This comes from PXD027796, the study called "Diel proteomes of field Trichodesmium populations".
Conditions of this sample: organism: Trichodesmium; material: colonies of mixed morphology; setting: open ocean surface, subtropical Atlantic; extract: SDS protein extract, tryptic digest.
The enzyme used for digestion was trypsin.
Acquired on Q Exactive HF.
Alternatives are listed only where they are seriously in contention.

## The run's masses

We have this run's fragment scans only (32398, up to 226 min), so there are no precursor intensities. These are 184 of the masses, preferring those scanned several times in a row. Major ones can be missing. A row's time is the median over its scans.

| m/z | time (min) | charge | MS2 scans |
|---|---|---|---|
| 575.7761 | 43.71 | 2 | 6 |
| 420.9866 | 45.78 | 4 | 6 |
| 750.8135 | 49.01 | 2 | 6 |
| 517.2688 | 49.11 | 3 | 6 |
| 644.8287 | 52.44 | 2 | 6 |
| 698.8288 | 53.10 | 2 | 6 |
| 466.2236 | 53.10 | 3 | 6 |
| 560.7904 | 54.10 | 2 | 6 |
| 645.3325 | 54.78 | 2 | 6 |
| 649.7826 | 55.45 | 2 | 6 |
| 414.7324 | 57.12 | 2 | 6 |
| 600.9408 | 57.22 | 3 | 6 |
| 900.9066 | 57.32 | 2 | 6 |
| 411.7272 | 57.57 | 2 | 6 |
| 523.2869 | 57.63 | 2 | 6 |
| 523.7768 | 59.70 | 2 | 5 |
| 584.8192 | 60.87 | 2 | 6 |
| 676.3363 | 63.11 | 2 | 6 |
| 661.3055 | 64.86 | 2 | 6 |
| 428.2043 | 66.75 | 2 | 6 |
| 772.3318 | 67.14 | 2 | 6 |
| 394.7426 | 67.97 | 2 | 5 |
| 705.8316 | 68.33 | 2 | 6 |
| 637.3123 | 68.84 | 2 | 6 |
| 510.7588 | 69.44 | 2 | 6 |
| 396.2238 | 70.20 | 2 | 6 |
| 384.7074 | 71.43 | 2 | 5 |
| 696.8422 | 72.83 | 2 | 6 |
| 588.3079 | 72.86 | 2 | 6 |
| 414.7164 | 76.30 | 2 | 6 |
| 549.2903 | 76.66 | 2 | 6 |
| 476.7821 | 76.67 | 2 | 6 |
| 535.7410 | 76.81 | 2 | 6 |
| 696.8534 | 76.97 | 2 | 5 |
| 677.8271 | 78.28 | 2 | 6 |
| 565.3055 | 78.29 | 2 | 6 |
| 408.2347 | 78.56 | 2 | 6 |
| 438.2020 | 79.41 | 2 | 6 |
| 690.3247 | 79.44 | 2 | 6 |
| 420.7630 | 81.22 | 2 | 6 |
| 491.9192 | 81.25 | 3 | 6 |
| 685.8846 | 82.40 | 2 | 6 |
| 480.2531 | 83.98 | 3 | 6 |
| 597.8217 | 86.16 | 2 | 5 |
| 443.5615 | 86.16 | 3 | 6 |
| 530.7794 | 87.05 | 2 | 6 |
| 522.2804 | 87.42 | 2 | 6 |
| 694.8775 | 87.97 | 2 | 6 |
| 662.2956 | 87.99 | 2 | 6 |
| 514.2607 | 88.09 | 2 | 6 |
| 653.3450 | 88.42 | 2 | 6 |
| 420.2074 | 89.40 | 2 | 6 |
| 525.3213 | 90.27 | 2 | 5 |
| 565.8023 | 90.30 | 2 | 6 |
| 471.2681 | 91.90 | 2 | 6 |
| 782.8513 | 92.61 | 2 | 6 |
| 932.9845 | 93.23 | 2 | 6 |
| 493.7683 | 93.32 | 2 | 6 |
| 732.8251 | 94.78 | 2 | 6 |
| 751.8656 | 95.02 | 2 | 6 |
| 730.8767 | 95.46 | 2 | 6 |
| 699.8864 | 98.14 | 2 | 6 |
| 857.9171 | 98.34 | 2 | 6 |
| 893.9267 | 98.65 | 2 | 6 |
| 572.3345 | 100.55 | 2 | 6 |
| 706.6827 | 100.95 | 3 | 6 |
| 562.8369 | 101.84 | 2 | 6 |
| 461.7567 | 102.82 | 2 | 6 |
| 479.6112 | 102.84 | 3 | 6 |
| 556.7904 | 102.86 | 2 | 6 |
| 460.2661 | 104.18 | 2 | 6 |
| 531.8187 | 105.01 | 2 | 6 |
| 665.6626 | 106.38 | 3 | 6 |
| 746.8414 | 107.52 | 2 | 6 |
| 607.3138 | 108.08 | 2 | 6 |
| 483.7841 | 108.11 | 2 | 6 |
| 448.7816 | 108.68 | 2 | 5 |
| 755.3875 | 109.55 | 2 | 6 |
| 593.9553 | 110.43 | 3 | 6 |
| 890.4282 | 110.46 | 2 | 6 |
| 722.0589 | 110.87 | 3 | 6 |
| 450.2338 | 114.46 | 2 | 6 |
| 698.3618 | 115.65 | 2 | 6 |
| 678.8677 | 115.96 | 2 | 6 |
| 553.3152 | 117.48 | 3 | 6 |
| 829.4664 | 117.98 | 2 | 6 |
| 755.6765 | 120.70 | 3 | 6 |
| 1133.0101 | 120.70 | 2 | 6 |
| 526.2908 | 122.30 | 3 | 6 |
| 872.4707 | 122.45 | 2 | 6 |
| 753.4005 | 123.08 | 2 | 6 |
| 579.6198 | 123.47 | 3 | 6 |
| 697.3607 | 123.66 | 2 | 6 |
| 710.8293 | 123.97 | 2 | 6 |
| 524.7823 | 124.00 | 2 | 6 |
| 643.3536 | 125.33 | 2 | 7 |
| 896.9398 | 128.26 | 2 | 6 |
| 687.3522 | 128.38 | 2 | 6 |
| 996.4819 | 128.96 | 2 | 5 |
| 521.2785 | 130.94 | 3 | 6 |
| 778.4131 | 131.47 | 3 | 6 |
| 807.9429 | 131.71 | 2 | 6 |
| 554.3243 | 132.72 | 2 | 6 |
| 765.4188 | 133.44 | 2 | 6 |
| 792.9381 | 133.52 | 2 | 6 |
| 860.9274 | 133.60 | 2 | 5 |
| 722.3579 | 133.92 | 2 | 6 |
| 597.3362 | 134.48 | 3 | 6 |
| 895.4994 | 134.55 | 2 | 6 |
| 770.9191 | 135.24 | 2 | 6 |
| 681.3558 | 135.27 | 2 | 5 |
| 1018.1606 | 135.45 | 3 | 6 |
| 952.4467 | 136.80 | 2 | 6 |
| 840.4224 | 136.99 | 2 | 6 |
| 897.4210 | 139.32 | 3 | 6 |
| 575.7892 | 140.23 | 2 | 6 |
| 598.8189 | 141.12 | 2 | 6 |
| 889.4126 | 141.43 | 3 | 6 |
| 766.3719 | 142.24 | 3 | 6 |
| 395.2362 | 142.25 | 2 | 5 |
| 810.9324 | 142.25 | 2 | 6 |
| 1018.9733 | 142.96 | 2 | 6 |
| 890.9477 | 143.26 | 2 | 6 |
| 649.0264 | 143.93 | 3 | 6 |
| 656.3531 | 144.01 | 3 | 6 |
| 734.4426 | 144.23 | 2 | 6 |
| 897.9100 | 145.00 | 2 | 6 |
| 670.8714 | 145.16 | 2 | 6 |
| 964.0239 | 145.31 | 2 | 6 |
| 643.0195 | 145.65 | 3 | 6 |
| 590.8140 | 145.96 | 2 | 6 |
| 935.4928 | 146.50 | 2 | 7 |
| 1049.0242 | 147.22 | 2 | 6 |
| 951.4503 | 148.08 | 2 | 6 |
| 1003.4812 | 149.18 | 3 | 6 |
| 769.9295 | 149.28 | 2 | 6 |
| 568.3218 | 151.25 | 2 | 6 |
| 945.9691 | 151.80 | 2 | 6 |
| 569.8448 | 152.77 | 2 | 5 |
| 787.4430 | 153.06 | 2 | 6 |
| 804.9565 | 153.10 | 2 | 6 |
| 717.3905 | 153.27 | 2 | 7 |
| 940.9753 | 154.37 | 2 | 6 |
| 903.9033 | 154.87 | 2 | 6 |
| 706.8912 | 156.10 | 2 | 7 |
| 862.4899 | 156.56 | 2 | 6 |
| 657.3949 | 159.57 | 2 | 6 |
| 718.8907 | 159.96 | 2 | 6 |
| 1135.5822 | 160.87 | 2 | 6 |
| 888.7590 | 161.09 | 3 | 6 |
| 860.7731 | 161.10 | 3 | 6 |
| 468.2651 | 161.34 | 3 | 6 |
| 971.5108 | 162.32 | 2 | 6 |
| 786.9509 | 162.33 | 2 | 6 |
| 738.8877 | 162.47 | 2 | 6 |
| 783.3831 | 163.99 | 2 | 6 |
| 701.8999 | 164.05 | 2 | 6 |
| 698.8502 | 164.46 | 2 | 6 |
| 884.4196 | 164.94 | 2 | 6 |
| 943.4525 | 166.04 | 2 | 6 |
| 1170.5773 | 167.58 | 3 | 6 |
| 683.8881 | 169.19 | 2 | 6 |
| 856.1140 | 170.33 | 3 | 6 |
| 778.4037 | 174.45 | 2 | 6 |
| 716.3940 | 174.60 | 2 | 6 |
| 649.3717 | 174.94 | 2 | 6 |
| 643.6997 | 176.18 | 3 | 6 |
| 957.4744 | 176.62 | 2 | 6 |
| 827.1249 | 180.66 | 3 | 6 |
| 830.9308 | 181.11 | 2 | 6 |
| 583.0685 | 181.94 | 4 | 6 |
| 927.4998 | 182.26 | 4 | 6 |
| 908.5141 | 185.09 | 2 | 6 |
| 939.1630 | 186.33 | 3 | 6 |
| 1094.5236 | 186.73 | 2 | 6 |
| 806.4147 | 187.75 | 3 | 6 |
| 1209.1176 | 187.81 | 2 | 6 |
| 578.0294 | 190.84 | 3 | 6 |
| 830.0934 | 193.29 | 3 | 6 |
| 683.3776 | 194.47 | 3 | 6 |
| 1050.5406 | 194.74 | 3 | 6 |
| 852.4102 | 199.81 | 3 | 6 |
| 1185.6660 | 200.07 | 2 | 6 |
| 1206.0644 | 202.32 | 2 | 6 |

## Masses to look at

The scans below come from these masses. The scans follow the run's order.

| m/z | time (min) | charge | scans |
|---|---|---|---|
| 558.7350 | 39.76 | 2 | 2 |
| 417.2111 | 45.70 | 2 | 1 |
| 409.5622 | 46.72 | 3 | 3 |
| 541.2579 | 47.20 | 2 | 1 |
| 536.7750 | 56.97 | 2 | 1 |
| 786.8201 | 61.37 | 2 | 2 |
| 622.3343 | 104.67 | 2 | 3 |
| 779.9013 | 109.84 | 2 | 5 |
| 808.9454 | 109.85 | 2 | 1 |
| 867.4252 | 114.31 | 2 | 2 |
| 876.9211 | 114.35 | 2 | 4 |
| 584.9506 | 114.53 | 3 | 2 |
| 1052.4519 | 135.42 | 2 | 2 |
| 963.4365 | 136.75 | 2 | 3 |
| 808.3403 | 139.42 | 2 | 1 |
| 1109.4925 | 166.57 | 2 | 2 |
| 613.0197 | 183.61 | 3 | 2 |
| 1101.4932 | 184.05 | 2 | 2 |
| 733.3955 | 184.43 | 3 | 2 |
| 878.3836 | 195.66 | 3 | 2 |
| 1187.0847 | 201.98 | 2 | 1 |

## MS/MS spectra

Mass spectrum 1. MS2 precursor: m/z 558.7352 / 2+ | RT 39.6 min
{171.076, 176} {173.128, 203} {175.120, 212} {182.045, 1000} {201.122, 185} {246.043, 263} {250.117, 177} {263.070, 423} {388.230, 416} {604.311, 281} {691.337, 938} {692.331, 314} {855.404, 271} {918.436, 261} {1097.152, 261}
Peak labels:
| m/z | ion |
|---|---|
| 175.120 | y1 |
| 263.070 | b2 |
| 388.230 | y3 |
| 604.311 | y5 |
| 691.337 | y6 |
Interpretation: DM(+15.99)YSSEVNR
ID confidence: fair, 80%
Next best: DM(+15.99)YSTDVNR [speculative, 10%]

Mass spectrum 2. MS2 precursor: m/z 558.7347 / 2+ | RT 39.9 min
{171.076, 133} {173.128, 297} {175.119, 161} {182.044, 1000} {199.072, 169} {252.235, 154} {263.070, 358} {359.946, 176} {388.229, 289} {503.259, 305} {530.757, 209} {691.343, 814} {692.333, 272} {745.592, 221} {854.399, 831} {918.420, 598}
Peak labels:
| m/z | ion |
|---|---|
| 175.119 | y1 |
| 199.072 | b2-CH4SO |
| 263.070 | b2 |
| 388.229 | y3 |
| 503.259 | y4 |
| 691.343 | y6 |
| 854.399 | y7 |
Interpretation: DM(+15.99)YSTDVNR
ID confidence: fair, 75%
Next best: DM(+15.99)YSSEVNR [speculative, 20%]

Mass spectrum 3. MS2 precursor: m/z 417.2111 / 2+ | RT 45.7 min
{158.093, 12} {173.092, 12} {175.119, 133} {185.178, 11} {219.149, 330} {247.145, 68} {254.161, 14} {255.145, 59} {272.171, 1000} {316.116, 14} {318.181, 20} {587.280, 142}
Peak labels:
| m/z | ion |
|---|---|
| 158.093 | y1-NH3 |
| 175.119 | y1 |
| 219.149 | a2 |
| 247.145 | b2 |
| 254.161 | y2-H2O |
| 255.145 | y2-NH3 |
| 272.171 | y2 |
| 316.116 | internal-AED |
| 318.181 | b3 |
| 587.280 | y5 |
Interpretation: FVAEDPR
ID confidence: firm, 98%

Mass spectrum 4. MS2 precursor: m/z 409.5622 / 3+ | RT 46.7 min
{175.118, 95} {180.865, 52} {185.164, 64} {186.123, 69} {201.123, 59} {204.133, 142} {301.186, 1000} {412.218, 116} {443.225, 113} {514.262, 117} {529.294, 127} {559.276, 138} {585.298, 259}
Peak labels:
| m/z | ion |
|---|---|
| 186.123 | y2-H2O |
| 204.133 | y2 |
| 301.186 | y3 |
| 412.218 | y4-H2O |
| 443.225 | b5 |
| 514.262 | b6 |
| 529.294 | y5 |
| 585.298 | b7 |
Interpretation: AKGN(+0.98)AAAIVEPGK
ID confidence: good, 85%

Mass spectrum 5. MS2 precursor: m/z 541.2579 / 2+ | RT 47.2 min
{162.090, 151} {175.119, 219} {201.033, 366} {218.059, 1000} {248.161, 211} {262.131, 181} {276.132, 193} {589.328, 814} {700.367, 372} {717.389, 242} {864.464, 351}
Peak labels:
| m/z | ion |
|---|---|
| 218.059 | b2 |
| 248.161 | y2 |
| 276.132 | internal-FQ |
| 589.328 | y6 |
| 700.367 | y7-NH3 |
| 717.389 | y7 |
| 864.464 | y8 |
Interpretation: GC(+57.02)FQGANVTK
ID confidence: good, 90%

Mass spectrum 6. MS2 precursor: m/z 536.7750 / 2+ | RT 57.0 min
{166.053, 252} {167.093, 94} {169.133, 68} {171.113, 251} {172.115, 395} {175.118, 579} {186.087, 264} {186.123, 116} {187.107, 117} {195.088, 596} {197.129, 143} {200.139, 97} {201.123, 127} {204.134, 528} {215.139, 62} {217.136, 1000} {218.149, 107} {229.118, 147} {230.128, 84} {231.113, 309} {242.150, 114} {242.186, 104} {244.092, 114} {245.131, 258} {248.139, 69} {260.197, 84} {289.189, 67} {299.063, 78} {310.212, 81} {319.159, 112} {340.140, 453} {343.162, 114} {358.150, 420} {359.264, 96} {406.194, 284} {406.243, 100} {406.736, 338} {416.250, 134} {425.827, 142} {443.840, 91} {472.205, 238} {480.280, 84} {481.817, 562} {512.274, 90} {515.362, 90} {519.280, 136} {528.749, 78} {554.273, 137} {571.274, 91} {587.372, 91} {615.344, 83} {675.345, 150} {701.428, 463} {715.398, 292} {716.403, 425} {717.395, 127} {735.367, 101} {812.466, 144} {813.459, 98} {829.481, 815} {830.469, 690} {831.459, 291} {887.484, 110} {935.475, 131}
Peak labels:
| m/z | ion |
|---|---|
| 167.093 | a2 |
| 186.123 | y2-H2O |
| 187.107 | y2-NH3 |
| 195.088 | b2 |
| 204.134 | y2 |
| 310.212 | internal-PVL |
| 319.159 | y3 |
| 340.140 | b3-H2O |
| 358.150 | b3 |
| 406.194 | y4 |
| 512.274 | internal-PVLSD |
| 519.280 | y5 |
| 554.273 | b5 |
| 715.398 | y7 |
| 935.475 | y9 |
Interpretation: HGYPVLSDGK
ID confidence: firm, 99%

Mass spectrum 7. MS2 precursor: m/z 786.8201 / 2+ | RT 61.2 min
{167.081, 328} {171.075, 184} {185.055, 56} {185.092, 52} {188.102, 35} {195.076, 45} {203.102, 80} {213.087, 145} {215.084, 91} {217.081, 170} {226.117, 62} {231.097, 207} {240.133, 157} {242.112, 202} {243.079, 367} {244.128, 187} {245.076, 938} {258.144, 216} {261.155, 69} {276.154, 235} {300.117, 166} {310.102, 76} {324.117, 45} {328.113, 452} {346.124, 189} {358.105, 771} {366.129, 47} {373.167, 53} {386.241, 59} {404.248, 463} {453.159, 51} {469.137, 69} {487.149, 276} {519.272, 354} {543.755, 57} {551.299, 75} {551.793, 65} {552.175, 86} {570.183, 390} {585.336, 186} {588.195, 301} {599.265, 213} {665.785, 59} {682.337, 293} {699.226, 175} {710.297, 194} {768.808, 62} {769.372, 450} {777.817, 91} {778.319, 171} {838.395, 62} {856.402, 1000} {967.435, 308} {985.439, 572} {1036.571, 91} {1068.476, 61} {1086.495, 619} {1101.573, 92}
Peak labels:
| m/z | ion |
|---|---|
| 215.084 | a2 |
| 243.079 | b2 |
| 258.144 | y2-H2O |
| 276.154 | y2 |
| 328.113 | internal-ETD-H2O |
| 346.124 | internal-ETD |
| 366.129 | internal-SYD |
| 386.241 | y3-H2O |
| 404.248 | y3 |
| 453.159 | internal-DSSY |
| 519.272 | y4 |
| 665.785 | y11 2+ |
| 682.337 | y5 |
| 699.226 | b6-H2O |
| 769.372 | y6 |
| 777.817 | precursor-H2O 2+ |
| 838.395 | y7-H2O |
| 856.402 | y7 |
Interpretation: (-17.03)-QMEETDSSYDKEK
ID confidence: firm, 99%

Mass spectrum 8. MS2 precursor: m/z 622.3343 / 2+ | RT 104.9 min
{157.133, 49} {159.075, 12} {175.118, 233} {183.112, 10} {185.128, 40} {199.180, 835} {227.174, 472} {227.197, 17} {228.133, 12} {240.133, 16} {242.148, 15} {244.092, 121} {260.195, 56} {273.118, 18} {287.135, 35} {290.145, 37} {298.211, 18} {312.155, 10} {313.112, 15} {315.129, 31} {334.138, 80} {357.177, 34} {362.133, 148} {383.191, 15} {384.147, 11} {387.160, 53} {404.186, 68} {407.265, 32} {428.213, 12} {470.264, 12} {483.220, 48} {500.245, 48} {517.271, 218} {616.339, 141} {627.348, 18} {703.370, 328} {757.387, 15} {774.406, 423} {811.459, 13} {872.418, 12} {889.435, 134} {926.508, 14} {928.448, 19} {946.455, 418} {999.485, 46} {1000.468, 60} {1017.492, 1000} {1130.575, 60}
Peak labels:
| m/z | ion |
|---|---|
| 157.133 | internal-LA-CO |
| 159.075 | internal-AS |
| 175.118 | y1 |
| 185.128 | internal-LA |
| 199.180 | a2 |
| 227.174 | b2 |
| 228.133 | internal-LN |
| 242.148 | internal-LAG |
| 244.092 | internal-AGD |
| 273.118 | y2-NH3 |
| 290.145 | y2 |
| 298.211 | b3 |
| 315.129 | internal-AGDA |
| 357.177 | internal-LAGD |
| 387.160 | y3-NH3 |
| 404.186 | y3 |
| 470.264 | b5 |
| 500.245 | y4-NH3 |
| 517.271 | y4 |
| 616.339 | y5 |
| 703.370 | y6 |
| 757.387 | y7-NH3 |
| 774.406 | y7 |
| 889.435 | y8 |
| 928.448 | y9-H2O |
| 946.455 | y9 |
| 999.485 | y10-H2O |
| 1000.468 | y10-NH3 |
| 1017.492 | y10 |
| 1130.575 | y11 |
Interpretation: LLAGDASVLNDR
ID confidence: firm, 99%

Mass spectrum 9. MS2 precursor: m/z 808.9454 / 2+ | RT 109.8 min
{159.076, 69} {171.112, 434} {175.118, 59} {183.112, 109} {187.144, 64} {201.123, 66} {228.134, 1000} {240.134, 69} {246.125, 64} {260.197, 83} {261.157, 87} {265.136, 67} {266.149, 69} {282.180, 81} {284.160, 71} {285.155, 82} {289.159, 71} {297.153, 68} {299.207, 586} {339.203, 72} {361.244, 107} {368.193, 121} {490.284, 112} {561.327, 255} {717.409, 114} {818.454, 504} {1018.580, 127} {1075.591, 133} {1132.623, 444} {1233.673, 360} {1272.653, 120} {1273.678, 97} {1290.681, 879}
Peak labels:
| m/z | ion |
|---|---|
| 159.076 | internal-GT |
| 171.112 | b2 |
| 183.112 | internal-TV-H2O |
| 201.123 | internal-TV |
| 228.134 | b3 |
| 260.197 | y2 |
| 285.155 | internal-AGVG |
| 361.244 | y3 |
| 490.284 | y4 |
| 561.327 | y5 |
| 717.409 | y7 |
| 818.454 | y8 |
| 1018.580 | y10 |
| 1075.591 | y11 |
| 1132.623 | y12 |
| 1233.673 | y13 |
| 1273.678 | y14-NH3 |
| 1290.681 | y14 |
Interpretation: VAGVGTGGTVTGVAETIK
ID confidence: firm, 99%

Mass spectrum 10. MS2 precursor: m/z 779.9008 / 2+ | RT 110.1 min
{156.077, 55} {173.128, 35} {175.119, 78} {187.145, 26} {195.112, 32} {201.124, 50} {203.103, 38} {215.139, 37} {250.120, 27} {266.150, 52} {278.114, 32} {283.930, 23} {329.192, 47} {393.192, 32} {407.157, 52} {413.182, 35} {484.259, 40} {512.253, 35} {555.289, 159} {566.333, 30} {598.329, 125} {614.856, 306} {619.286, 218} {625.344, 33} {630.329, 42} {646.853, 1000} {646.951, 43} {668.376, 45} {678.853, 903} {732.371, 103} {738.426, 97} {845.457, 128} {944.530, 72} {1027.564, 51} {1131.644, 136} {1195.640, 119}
Peak labels:
| m/z | ion |
|---|---|
| 175.119 | y1 |
| 203.103 | b2 |
| 266.150 | internal-PPA |
| 329.192 | y3-CH4SO |
| 393.192 | y3 |
| 512.253 | internal-PPAM(+15.99)V |
| 555.289 | y5-CH4SO |
| 598.329 | y11-CH4SO 2+ |
| 619.286 | y5 |
| 630.329 | y11 2+ |
| 646.853 | y12-CH4SO 2+ |
| 668.376 | y6-CH4SO |
| 678.853 | y12 2+ |
| 732.371 | y6 |
| 845.457 | y7 |
| 944.530 | y8 |
| 1027.564 | y9-CH4SO |
Interpretation: TTPPAM(+15.99)VLLPEAM(+15.99)R
ID confidence: firm, 99%

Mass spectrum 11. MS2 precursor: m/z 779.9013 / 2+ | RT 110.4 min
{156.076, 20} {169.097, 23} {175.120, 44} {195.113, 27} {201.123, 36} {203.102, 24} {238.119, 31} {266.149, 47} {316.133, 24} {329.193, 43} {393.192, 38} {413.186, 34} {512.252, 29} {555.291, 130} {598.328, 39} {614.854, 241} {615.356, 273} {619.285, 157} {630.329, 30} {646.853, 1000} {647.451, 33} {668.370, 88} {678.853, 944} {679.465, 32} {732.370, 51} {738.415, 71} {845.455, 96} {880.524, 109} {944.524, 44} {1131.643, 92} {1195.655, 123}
The same precursor as scan 10 and at about the same time. The peaks in common include scan 10's y1, y3, y5, y6, y7, y8, y11 2+ and y12 2+.
Peak labels:
| m/z | ion |
|---|---|
| 175.120 | y1 |
| 203.102 | b2 |
| 266.149 | internal-PPA |
| 316.133 | internal-PAM(+15.99) |
| 329.193 | y3-CH4SO |
| 393.192 | y3 |
| 413.186 | internal-PPAM(+15.99) |
| 512.252 | internal-PPAM(+15.99)V |
| 555.291 | y5-CH4SO |
| 598.328 | y11-CH4SO 2+ |
| 619.285 | y5 |
| 630.329 | y11 2+ |
| 646.853 | y12-CH4SO 2+ |
| 668.370 | y6-CH4SO |
| 678.853 | y12 2+ |
| 732.370 | y6 |
| 845.455 | y7 |
| 880.524 | y8-CH4SO |
| 944.524 | y8 |
| 1195.655 | y11-CH4SO |
Interpretation: TTPPAM(+15.99)VLLPEAM(+15.99)R
ID confidence: firm, 99%

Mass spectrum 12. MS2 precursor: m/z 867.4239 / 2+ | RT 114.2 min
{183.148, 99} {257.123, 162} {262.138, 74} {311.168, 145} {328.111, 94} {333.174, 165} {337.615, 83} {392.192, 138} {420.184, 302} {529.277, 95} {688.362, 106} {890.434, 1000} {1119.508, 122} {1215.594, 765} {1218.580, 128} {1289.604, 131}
Peak labels:
| m/z | ion |
|---|---|
| 257.123 | b4 |
| 392.192 | a5 |
| 420.184 | b5 |
| 529.277 | y4 |
| 890.434 | y7 |
| 1215.594 | y10 |
Interpretation: AGGAYVPLDPTYPQER
ID confidence: good, 90%

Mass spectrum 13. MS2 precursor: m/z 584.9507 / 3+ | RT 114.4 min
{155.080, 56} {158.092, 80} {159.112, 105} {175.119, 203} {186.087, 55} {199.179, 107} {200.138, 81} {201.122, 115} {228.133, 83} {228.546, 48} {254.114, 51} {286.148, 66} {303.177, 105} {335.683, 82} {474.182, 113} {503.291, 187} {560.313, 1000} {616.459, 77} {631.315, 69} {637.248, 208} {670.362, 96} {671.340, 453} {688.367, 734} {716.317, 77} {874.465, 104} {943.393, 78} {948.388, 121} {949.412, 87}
Peak labels:
| m/z | ion |
|---|---|
| 158.092 | y1-NH3 |
| 175.119 | y1 |
| 186.087 | internal-QG |
| 200.138 | internal-VQ-CO |
| 201.122 | internal-SL |
| 228.133 | internal-VQ |
| 286.148 | y2-NH3 |
| 303.177 | y2 |
| 335.683 | y6-H2O 2+ |
| 474.182 | internal-PSSSD |
| 503.291 | y4 |
| 560.313 | y5 |
| 637.248 | b6 |
| 670.362 | y6-H2O |
| 671.340 | y6-NH3 |
| 688.367 | y6 |
| 874.465 | y8 |
| 948.388 | b9-H2O |
Interpretation: YPSSSDLESVQGSLQR
ID confidence: good, 90%

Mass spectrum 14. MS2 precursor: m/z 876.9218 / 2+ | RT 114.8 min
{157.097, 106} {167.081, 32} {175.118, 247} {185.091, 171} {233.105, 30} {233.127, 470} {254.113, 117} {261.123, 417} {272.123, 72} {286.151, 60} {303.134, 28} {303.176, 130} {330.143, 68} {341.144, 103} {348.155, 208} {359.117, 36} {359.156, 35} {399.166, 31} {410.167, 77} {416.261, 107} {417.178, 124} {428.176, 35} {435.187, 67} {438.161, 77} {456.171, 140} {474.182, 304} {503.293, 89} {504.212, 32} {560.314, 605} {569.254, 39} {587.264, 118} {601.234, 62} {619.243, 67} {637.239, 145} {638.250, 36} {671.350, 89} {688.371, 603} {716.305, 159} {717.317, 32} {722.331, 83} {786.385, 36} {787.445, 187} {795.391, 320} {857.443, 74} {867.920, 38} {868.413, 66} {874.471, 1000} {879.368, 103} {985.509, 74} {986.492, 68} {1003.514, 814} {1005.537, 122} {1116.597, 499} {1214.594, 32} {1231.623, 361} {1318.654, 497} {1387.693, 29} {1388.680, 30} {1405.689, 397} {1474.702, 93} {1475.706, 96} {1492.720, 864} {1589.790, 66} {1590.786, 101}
The same neutral mass as scan 13, in a different charge state and at about the same time. The peaks in common include that scan's b6, y1, y2, y4, y5, y6 and y8.
Peak labels:
| m/z | ion |
|---|---|
| 157.097 | internal-PS-CO |
| 167.081 | internal-PS-H2O |
| 175.118 | y1 |
| 185.091 | internal-PS |
| 233.127 | a2 |
| 254.113 | internal-PSS-H2O |
| 261.123 | b2 |
| 272.123 | internal-PSS |
| 286.151 | y2-NH3 |
| 303.176 | y2 |
| 330.143 | b3-H2O |
| 348.155 | b3 |
| 359.156 | internal-PSSS |
| 416.261 | y3 |
| 417.178 | b4-H2O |
| 435.187 | b4 |
| 474.182 | internal-PSSSD |
| 503.293 | y4 |
| 504.212 | b5-H2O |
| 560.314 | y5 |
| 587.264 | internal-PSSSDL |
| 637.239 | b6 |
| 671.350 | y6-NH3 |
| 688.371 | y6 |
| 786.385 | y15-H2O 2+ |
| 787.445 | y7 |
| 795.391 | y15 2+ |
| 857.443 | y8-NH3 |
| 867.920 | precursor-H2O 2+ |
| 868.413 | precursor-NH3 2+ |
| 874.471 | y8 |
| 879.368 | b8 |
| 985.509 | y9-H2O |
| 986.492 | y9-NH3 |
| 1003.514 | y9 |
| 1116.597 | y10 |
| 1214.594 | y11-NH3 |
| 1231.623 | y11 |
| 1318.654 | y12 |
| 1405.689 | y13 |
| 1474.702 | y14-H2O |
| 1475.706 | y14-NH3 |
| 1492.720 | y14 |
Interpretation: YPSSSDLESVQGSLQR
ID confidence: firm, 99%

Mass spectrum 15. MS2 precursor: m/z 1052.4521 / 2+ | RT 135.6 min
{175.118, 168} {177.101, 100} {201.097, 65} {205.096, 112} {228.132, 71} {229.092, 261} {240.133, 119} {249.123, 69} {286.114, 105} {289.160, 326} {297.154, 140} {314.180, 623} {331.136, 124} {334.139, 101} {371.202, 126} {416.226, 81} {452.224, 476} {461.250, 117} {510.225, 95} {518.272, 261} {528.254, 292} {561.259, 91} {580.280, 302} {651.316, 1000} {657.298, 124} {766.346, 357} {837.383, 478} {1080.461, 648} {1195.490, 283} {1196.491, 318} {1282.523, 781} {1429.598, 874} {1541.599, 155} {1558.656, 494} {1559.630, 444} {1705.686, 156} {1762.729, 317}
Peak labels:
| m/z | ion |
|---|---|
| 175.118 | y1 |
| 177.101 | internal-GF-CO |
| 201.097 | a4 |
| 205.096 | internal-GF |
| 228.132 | internal-GGL |
| 229.092 | b4 |
| 289.160 | y2 |
| 334.139 | internal-GFE |
| 452.224 | y3 |
| 528.254 | b7-H2O |
| 580.280 | y4 |
| 651.316 | y5 |
| 657.298 | b8-H2O |
| 766.346 | y6 |
| 837.383 | y7 |
| 1080.461 | y9 |
| 1195.490 | y10 |
| 1196.491 | y10 isotope |
| 1282.523 | y11 |
| 1429.598 | y12 |
| 1541.599 | y13-NH3 |
| 1705.686 | y14 |
| 1762.729 | y15 |
Interpretation: GGGGLGFEFSDNEADAQYNR
ID confidence: firm, 99%

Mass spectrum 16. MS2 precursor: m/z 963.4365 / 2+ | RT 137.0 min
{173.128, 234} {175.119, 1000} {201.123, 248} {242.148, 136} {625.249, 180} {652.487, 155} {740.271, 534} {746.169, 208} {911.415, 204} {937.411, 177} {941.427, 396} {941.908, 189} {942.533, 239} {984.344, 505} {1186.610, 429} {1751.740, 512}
Peak labels:
| m/z | ion |
|---|---|
| 173.128 | a2 |
| 175.119 | y1 |
| 201.123 | b2 |
| 242.148 | internal-IQ |
| 625.249 | b6 |
| 740.271 | b7 |
| 942.533 | y8 |
| 984.344 | b9 |
| 1186.610 | y10 |
| 1751.740 | b16 |
Interpretation: TVTGEDDEDLIQQIGDR + a sodium ion in place of a proton (+21.982 Da) (site open)
ID confidence: tentative, 40%

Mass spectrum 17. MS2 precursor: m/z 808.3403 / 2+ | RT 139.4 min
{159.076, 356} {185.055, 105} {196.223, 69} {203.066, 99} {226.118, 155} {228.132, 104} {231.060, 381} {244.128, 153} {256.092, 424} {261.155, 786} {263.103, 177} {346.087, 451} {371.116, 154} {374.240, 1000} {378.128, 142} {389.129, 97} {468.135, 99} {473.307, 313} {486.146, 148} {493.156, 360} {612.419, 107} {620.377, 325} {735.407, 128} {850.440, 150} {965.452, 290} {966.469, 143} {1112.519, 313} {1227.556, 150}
Peak labels:
| m/z | ion |
|---|---|
| 159.076 | b2 |
| 203.066 | internal-DD-CO |
| 228.132 | internal-LN |
| 231.060 | internal-DD |
| 244.128 | y2-NH3 |
| 256.092 | b3-H2O |
| 261.155 | y2 |
| 263.103 | internal-DF |
| 346.087 | internal-DDD |
| 371.116 | b4-H2O |
| 374.240 | y3 |
| 378.128 | internal-DDF |
| 389.129 | b4 |
| 473.307 | y4 |
| 486.146 | b5-H2O |
| 493.156 | internal-DDDF |
| 620.377 | y5 |
| 735.407 | y6 |
| 850.440 | y7 |
| 965.452 | y8 |
| 1112.519 | y9 |
| 1227.556 | y10 |
Interpretation: GTDDDFDDDFVLNK
ID confidence: firm, 99%

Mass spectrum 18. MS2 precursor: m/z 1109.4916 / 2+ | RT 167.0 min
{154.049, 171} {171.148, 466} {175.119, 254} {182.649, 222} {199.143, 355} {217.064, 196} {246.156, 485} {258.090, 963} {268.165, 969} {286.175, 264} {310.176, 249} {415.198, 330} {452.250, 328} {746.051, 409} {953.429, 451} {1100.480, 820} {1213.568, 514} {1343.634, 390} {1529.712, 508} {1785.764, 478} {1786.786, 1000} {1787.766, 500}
Peak labels:
| m/z | ion |
|---|---|
| 171.148 | a2 |
| 199.143 | b2 |
| 258.090 | internal-PC(+57.02) |
| 268.165 | b3-H2O |
| 286.175 | b3 |
| 310.176 | y2 |
| 415.198 | b4-H2O |
| 452.250 | y4 |
| 953.429 | y8 |
| 1100.480 | y9 |
| 1213.568 | y10 |
| 1785.764 | y14 |
Interpretation: VVSM(+15.99)PC(+57.02)WELFEEQDAAYK
ID confidence: good, 90%

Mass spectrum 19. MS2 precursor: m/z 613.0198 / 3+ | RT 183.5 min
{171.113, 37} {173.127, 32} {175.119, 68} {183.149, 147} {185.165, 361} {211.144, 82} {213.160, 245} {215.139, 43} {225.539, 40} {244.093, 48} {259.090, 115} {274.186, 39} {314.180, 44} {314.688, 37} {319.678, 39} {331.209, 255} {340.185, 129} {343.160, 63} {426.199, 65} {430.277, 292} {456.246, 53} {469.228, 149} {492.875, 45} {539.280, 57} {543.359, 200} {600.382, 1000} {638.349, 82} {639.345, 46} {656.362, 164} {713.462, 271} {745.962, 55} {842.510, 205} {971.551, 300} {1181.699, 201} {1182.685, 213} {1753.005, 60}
Peak labels:
| m/z | ion |
|---|---|
| 171.113 | internal-VA |
| 175.119 | y1 |
| 183.149 | internal-PI-CO |
| 185.165 | a2 |
| 211.144 | internal-PI |
| 213.160 | b2 |
| 244.093 | internal-AGD |
| 259.090 | internal-EE |
| 274.186 | y2 |
| 314.180 | y3-NH3 |
| 331.209 | y3 |
| 340.185 | internal-PIE |
| 343.160 | internal-VAGD |
| 430.277 | y4 |
| 456.246 | b5 |
| 469.228 | internal-PIEE |
| 543.359 | y5 |
| 600.382 | y6 |
| 638.349 | b7-H2O |
| 656.362 | b7 |
| 713.462 | y7 |
| 842.510 | y8 |
| 971.551 | y9 |
| 1181.699 | y11 |
Interpretation: IVAGDVTPIEEIGLVGVR
ID confidence: firm, 99%

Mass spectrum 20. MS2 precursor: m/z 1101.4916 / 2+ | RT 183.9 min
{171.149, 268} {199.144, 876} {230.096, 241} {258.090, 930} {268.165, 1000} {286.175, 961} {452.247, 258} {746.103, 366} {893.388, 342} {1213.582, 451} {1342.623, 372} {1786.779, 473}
Relative to scan 18, this peptide measures about 16.00 Da lighter. Shared peaks include that scan's b2, b3, y4 and y10.
Peak labels:
| m/z | ion |
|---|---|
| 171.149 | a2 |
| 199.144 | b2 |
| 230.096 | internal-PC(+57.02)-CO |
| 258.090 | internal-PC(+57.02) |
| 268.165 | b3-H2O |
| 286.175 | b3 |
| 452.247 | y4 |
| 893.388 | y14 2+ |
| 1213.582 | y10 |
| 1342.623 | y11 |
Interpretation: VVSMPC(+57.02)WELFEEQDAAYK
ID confidence: good, 90%

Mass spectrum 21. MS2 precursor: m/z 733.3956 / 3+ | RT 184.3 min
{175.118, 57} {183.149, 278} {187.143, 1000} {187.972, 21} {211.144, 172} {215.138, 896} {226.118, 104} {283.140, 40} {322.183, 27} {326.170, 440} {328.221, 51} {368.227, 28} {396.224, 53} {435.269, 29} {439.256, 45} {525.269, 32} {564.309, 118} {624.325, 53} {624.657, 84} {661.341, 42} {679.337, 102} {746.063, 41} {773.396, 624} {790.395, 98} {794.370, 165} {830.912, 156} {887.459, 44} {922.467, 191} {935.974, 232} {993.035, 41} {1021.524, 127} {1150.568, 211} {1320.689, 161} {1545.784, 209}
Peak labels:
| m/z | ion |
|---|---|
| 175.118 | y1 |
| 183.149 | internal-LP-CO |
| 187.143 | a2 |
| 211.144 | internal-LP |
| 215.138 | b2 |
| 226.118 | internal-PQ |
| 283.140 | internal-PQG |
| 322.183 | y2 |
| 326.170 | internal-PLD |
| 328.221 | b3 |
| 396.224 | internal-PQGL |
| 435.269 | y3 |
| 439.256 | internal-LPLD |
| 564.309 | y4 |
| 679.337 | y5 |
| 773.396 | y13 2+ |
| 794.370 | y6 |
| 830.912 | y14 2+ |
| 887.459 | y15 2+ |
| 922.467 | y7 |
| 935.974 | y16 2+ |
| 1021.524 | y8 |
| 1150.568 | y9 |
| 1320.689 | y11 |
| 1545.784 | y13 |
Interpretation: TLLPLDPQGLEVKDDEIFR
ID confidence: firm, 99%

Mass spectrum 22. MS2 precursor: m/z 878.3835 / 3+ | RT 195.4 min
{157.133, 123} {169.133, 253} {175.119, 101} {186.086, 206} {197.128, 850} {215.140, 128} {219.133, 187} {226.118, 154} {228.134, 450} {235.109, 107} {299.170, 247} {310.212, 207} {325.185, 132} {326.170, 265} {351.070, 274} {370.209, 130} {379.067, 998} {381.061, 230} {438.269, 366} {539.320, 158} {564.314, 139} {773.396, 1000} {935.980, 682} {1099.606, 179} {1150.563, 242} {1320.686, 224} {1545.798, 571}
Peak labels: none
Interpretation: none found

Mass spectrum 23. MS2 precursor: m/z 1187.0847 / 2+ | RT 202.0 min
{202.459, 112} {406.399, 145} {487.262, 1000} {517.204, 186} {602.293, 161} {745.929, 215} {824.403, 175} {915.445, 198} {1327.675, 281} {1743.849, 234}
Peak labels:
| m/z | ion |
|---|---|
| 487.262 | y4 |
| 517.204 | b4 |
| 602.293 | y5 |
| 915.445 | y8 |
| 1327.675 | y12 |
| 1743.849 | y16 |
Interpretation: IC(+57.02)DQISDTIIDAILAQ(+0.98)DPQSR
ID confidence: good, 85%

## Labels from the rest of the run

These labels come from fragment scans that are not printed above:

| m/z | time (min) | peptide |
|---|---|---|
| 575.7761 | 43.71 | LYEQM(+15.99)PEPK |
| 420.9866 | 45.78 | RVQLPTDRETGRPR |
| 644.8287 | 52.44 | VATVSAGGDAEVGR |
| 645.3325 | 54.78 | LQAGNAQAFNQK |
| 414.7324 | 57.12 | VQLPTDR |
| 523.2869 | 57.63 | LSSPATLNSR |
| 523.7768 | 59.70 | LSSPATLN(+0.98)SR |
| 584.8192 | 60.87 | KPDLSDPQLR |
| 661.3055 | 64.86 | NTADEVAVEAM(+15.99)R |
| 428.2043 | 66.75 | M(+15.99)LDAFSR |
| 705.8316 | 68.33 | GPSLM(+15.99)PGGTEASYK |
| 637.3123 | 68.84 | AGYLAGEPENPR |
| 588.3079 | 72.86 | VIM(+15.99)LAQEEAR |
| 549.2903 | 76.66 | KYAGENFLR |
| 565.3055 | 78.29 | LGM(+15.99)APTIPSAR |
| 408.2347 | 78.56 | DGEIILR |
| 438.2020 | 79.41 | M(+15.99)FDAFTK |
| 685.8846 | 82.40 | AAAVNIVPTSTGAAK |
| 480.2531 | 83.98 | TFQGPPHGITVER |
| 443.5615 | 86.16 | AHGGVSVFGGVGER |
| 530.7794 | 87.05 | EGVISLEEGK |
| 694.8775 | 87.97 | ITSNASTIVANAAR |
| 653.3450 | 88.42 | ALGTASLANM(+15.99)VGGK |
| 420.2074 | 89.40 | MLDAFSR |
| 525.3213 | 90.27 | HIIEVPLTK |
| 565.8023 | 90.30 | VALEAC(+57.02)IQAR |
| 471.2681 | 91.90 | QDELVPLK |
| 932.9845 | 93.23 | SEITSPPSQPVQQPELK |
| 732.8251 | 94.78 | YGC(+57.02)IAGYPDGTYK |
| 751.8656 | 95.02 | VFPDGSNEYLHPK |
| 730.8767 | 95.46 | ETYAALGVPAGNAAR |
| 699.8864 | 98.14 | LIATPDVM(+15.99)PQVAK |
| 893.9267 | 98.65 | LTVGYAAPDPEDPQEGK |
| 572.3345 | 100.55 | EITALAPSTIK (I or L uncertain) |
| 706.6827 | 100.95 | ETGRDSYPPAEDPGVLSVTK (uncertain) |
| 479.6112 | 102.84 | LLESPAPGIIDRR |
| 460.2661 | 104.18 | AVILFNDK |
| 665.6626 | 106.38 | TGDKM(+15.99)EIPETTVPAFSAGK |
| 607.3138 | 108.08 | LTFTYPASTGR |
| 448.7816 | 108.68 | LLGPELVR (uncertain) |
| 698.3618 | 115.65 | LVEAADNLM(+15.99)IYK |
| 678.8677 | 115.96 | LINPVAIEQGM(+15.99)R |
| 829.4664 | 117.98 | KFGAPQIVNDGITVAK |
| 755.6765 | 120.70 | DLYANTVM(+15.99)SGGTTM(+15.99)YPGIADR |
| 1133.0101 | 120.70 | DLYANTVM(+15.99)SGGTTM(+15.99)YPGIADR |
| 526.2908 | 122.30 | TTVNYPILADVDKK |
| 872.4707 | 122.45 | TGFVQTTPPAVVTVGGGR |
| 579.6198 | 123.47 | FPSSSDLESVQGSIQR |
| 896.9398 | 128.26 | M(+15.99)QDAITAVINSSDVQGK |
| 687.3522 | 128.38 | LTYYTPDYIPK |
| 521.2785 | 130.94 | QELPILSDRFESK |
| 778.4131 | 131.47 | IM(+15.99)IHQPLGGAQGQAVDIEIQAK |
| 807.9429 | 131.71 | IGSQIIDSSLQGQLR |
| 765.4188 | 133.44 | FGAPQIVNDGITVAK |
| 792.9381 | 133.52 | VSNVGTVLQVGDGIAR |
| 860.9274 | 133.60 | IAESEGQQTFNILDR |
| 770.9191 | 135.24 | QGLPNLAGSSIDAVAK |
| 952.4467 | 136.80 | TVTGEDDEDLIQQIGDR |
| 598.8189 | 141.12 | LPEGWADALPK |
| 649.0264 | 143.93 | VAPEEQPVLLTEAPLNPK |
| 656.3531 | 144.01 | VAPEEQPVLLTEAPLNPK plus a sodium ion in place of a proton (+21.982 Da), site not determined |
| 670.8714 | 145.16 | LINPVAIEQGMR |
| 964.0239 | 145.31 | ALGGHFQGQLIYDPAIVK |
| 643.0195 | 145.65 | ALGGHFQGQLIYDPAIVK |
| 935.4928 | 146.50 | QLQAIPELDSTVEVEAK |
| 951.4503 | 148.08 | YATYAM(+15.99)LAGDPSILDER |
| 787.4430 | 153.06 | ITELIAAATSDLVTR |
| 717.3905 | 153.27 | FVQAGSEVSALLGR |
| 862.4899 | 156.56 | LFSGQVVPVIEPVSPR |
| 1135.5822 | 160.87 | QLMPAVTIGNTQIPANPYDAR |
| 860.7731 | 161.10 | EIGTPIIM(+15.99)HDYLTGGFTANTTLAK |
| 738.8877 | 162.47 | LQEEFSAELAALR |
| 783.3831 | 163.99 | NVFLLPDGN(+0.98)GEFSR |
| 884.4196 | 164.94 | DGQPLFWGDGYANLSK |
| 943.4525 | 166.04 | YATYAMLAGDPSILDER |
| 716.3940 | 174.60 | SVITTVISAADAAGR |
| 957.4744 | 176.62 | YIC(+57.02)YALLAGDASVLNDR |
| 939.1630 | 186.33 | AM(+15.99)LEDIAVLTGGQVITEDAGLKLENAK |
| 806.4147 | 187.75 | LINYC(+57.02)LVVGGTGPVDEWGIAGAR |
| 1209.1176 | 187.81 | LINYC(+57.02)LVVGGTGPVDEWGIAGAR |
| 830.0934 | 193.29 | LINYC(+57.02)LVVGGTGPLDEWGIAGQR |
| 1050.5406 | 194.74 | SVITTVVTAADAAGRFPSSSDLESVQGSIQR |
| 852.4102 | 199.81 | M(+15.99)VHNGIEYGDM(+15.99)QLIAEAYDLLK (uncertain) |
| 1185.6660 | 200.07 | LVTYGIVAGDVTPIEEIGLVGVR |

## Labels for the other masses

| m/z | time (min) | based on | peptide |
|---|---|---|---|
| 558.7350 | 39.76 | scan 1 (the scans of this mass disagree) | DM(+15.99)YSSEVNR (uncertain) |
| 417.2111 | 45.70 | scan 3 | FVAEDPR |
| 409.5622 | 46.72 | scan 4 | AKGN(+0.98)AAAIVEPGK |
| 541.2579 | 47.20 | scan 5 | GC(+57.02)FQGANVTK |
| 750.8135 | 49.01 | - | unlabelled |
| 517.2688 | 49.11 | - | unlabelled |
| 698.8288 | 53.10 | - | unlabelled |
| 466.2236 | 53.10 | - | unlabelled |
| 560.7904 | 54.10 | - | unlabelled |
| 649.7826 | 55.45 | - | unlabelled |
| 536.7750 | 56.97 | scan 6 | HGYPVLSDGK |
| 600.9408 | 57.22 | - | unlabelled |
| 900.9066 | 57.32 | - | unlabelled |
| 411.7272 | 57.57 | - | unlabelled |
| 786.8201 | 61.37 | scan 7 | (-17.03)-QMEETDSSYDKEK |
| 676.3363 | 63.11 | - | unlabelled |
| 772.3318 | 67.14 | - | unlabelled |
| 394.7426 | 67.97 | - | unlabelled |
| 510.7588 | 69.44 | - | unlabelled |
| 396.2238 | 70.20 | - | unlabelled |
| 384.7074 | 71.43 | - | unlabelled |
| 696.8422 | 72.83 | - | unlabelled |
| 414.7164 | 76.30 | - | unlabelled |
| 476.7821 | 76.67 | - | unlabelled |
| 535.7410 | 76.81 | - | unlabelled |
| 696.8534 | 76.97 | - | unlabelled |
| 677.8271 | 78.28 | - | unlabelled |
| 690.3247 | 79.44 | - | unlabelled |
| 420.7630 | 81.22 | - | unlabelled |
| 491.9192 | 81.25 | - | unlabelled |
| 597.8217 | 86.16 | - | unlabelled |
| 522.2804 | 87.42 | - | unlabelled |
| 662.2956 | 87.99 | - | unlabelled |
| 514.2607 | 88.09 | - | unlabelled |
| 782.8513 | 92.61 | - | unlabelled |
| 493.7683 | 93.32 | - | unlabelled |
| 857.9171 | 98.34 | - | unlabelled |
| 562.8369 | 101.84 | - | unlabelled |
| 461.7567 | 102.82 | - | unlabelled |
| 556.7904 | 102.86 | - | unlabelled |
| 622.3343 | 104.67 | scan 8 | LLAGDASVLNDR |
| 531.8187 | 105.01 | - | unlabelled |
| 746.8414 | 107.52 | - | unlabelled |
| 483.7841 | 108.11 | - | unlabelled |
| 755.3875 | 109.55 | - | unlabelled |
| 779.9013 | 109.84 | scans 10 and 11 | TTPPAM(+15.99)VLLPEAM(+15.99)R |
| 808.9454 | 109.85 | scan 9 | VAGVGTGGTVTGVAETIK |
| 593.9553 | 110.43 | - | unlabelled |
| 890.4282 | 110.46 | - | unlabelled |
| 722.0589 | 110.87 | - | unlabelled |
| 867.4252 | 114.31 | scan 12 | AGGAYVPLDPTYPQER |
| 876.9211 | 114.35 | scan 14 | YPSSSDLESVQGSLQR |
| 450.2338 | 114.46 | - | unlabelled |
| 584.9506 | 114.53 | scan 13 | YPSSSDLESVQGSLQR |
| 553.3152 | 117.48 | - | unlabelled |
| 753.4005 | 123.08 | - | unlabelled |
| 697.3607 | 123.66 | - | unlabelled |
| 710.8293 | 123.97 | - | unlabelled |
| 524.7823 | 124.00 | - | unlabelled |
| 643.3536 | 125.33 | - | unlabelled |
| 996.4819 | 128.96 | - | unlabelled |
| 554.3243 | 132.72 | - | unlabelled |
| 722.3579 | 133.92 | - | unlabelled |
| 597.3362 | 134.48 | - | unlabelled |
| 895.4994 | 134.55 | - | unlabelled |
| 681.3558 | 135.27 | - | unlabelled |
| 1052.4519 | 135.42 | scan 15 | GGGGLGFEFSDNEADAQYNR |
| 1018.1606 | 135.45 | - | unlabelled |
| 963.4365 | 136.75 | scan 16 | TVTGEDDEDLIQQIGDR plus a sodium ion in place of a proton (+21.982 Da), site not determined (only a guess) |
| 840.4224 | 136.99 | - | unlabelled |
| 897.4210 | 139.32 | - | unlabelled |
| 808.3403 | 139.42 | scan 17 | GTDDDFDDDFVLNK |
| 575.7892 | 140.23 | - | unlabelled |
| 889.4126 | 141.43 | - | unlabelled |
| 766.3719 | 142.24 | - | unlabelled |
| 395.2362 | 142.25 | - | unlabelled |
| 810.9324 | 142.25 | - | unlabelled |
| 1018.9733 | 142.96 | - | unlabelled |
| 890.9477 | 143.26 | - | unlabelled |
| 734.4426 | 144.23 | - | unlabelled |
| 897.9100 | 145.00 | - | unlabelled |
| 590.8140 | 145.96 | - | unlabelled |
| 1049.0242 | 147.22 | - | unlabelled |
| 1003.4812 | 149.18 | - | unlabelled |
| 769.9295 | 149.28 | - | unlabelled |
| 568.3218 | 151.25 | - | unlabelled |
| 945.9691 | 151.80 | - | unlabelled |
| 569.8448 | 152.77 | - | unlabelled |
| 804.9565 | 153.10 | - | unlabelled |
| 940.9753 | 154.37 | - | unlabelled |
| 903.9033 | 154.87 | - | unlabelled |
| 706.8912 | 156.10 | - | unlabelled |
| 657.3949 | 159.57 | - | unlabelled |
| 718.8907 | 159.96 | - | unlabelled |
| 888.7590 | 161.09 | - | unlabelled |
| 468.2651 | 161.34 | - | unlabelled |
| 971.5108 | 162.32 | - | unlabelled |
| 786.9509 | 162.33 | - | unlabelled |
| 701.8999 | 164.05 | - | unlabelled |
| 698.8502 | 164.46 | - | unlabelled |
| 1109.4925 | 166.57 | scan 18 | VVSM(+15.99)PC(+57.02)WELFEEQDAAYK |
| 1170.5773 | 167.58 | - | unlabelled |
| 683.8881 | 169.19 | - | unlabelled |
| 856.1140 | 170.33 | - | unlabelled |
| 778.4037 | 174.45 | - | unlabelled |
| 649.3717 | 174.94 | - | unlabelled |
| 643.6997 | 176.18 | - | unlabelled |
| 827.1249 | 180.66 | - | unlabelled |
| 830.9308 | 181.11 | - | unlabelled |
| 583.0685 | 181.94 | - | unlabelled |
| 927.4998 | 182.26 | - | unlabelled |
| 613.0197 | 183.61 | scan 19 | IVAGDVTPIEEIGLVGVR |
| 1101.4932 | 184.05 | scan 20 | VVSMPC(+57.02)WELFEEQDAAYK |
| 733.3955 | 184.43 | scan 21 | TLLPLDPQGLEVKDDEIFR |
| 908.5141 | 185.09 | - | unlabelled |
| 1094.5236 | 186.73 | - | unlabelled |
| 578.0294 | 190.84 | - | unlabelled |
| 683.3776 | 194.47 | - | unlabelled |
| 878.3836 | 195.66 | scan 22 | unlabelled |
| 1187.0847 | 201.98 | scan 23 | IC(+57.02)DQISDTIIDAILAQ(+0.98)DPQSR |
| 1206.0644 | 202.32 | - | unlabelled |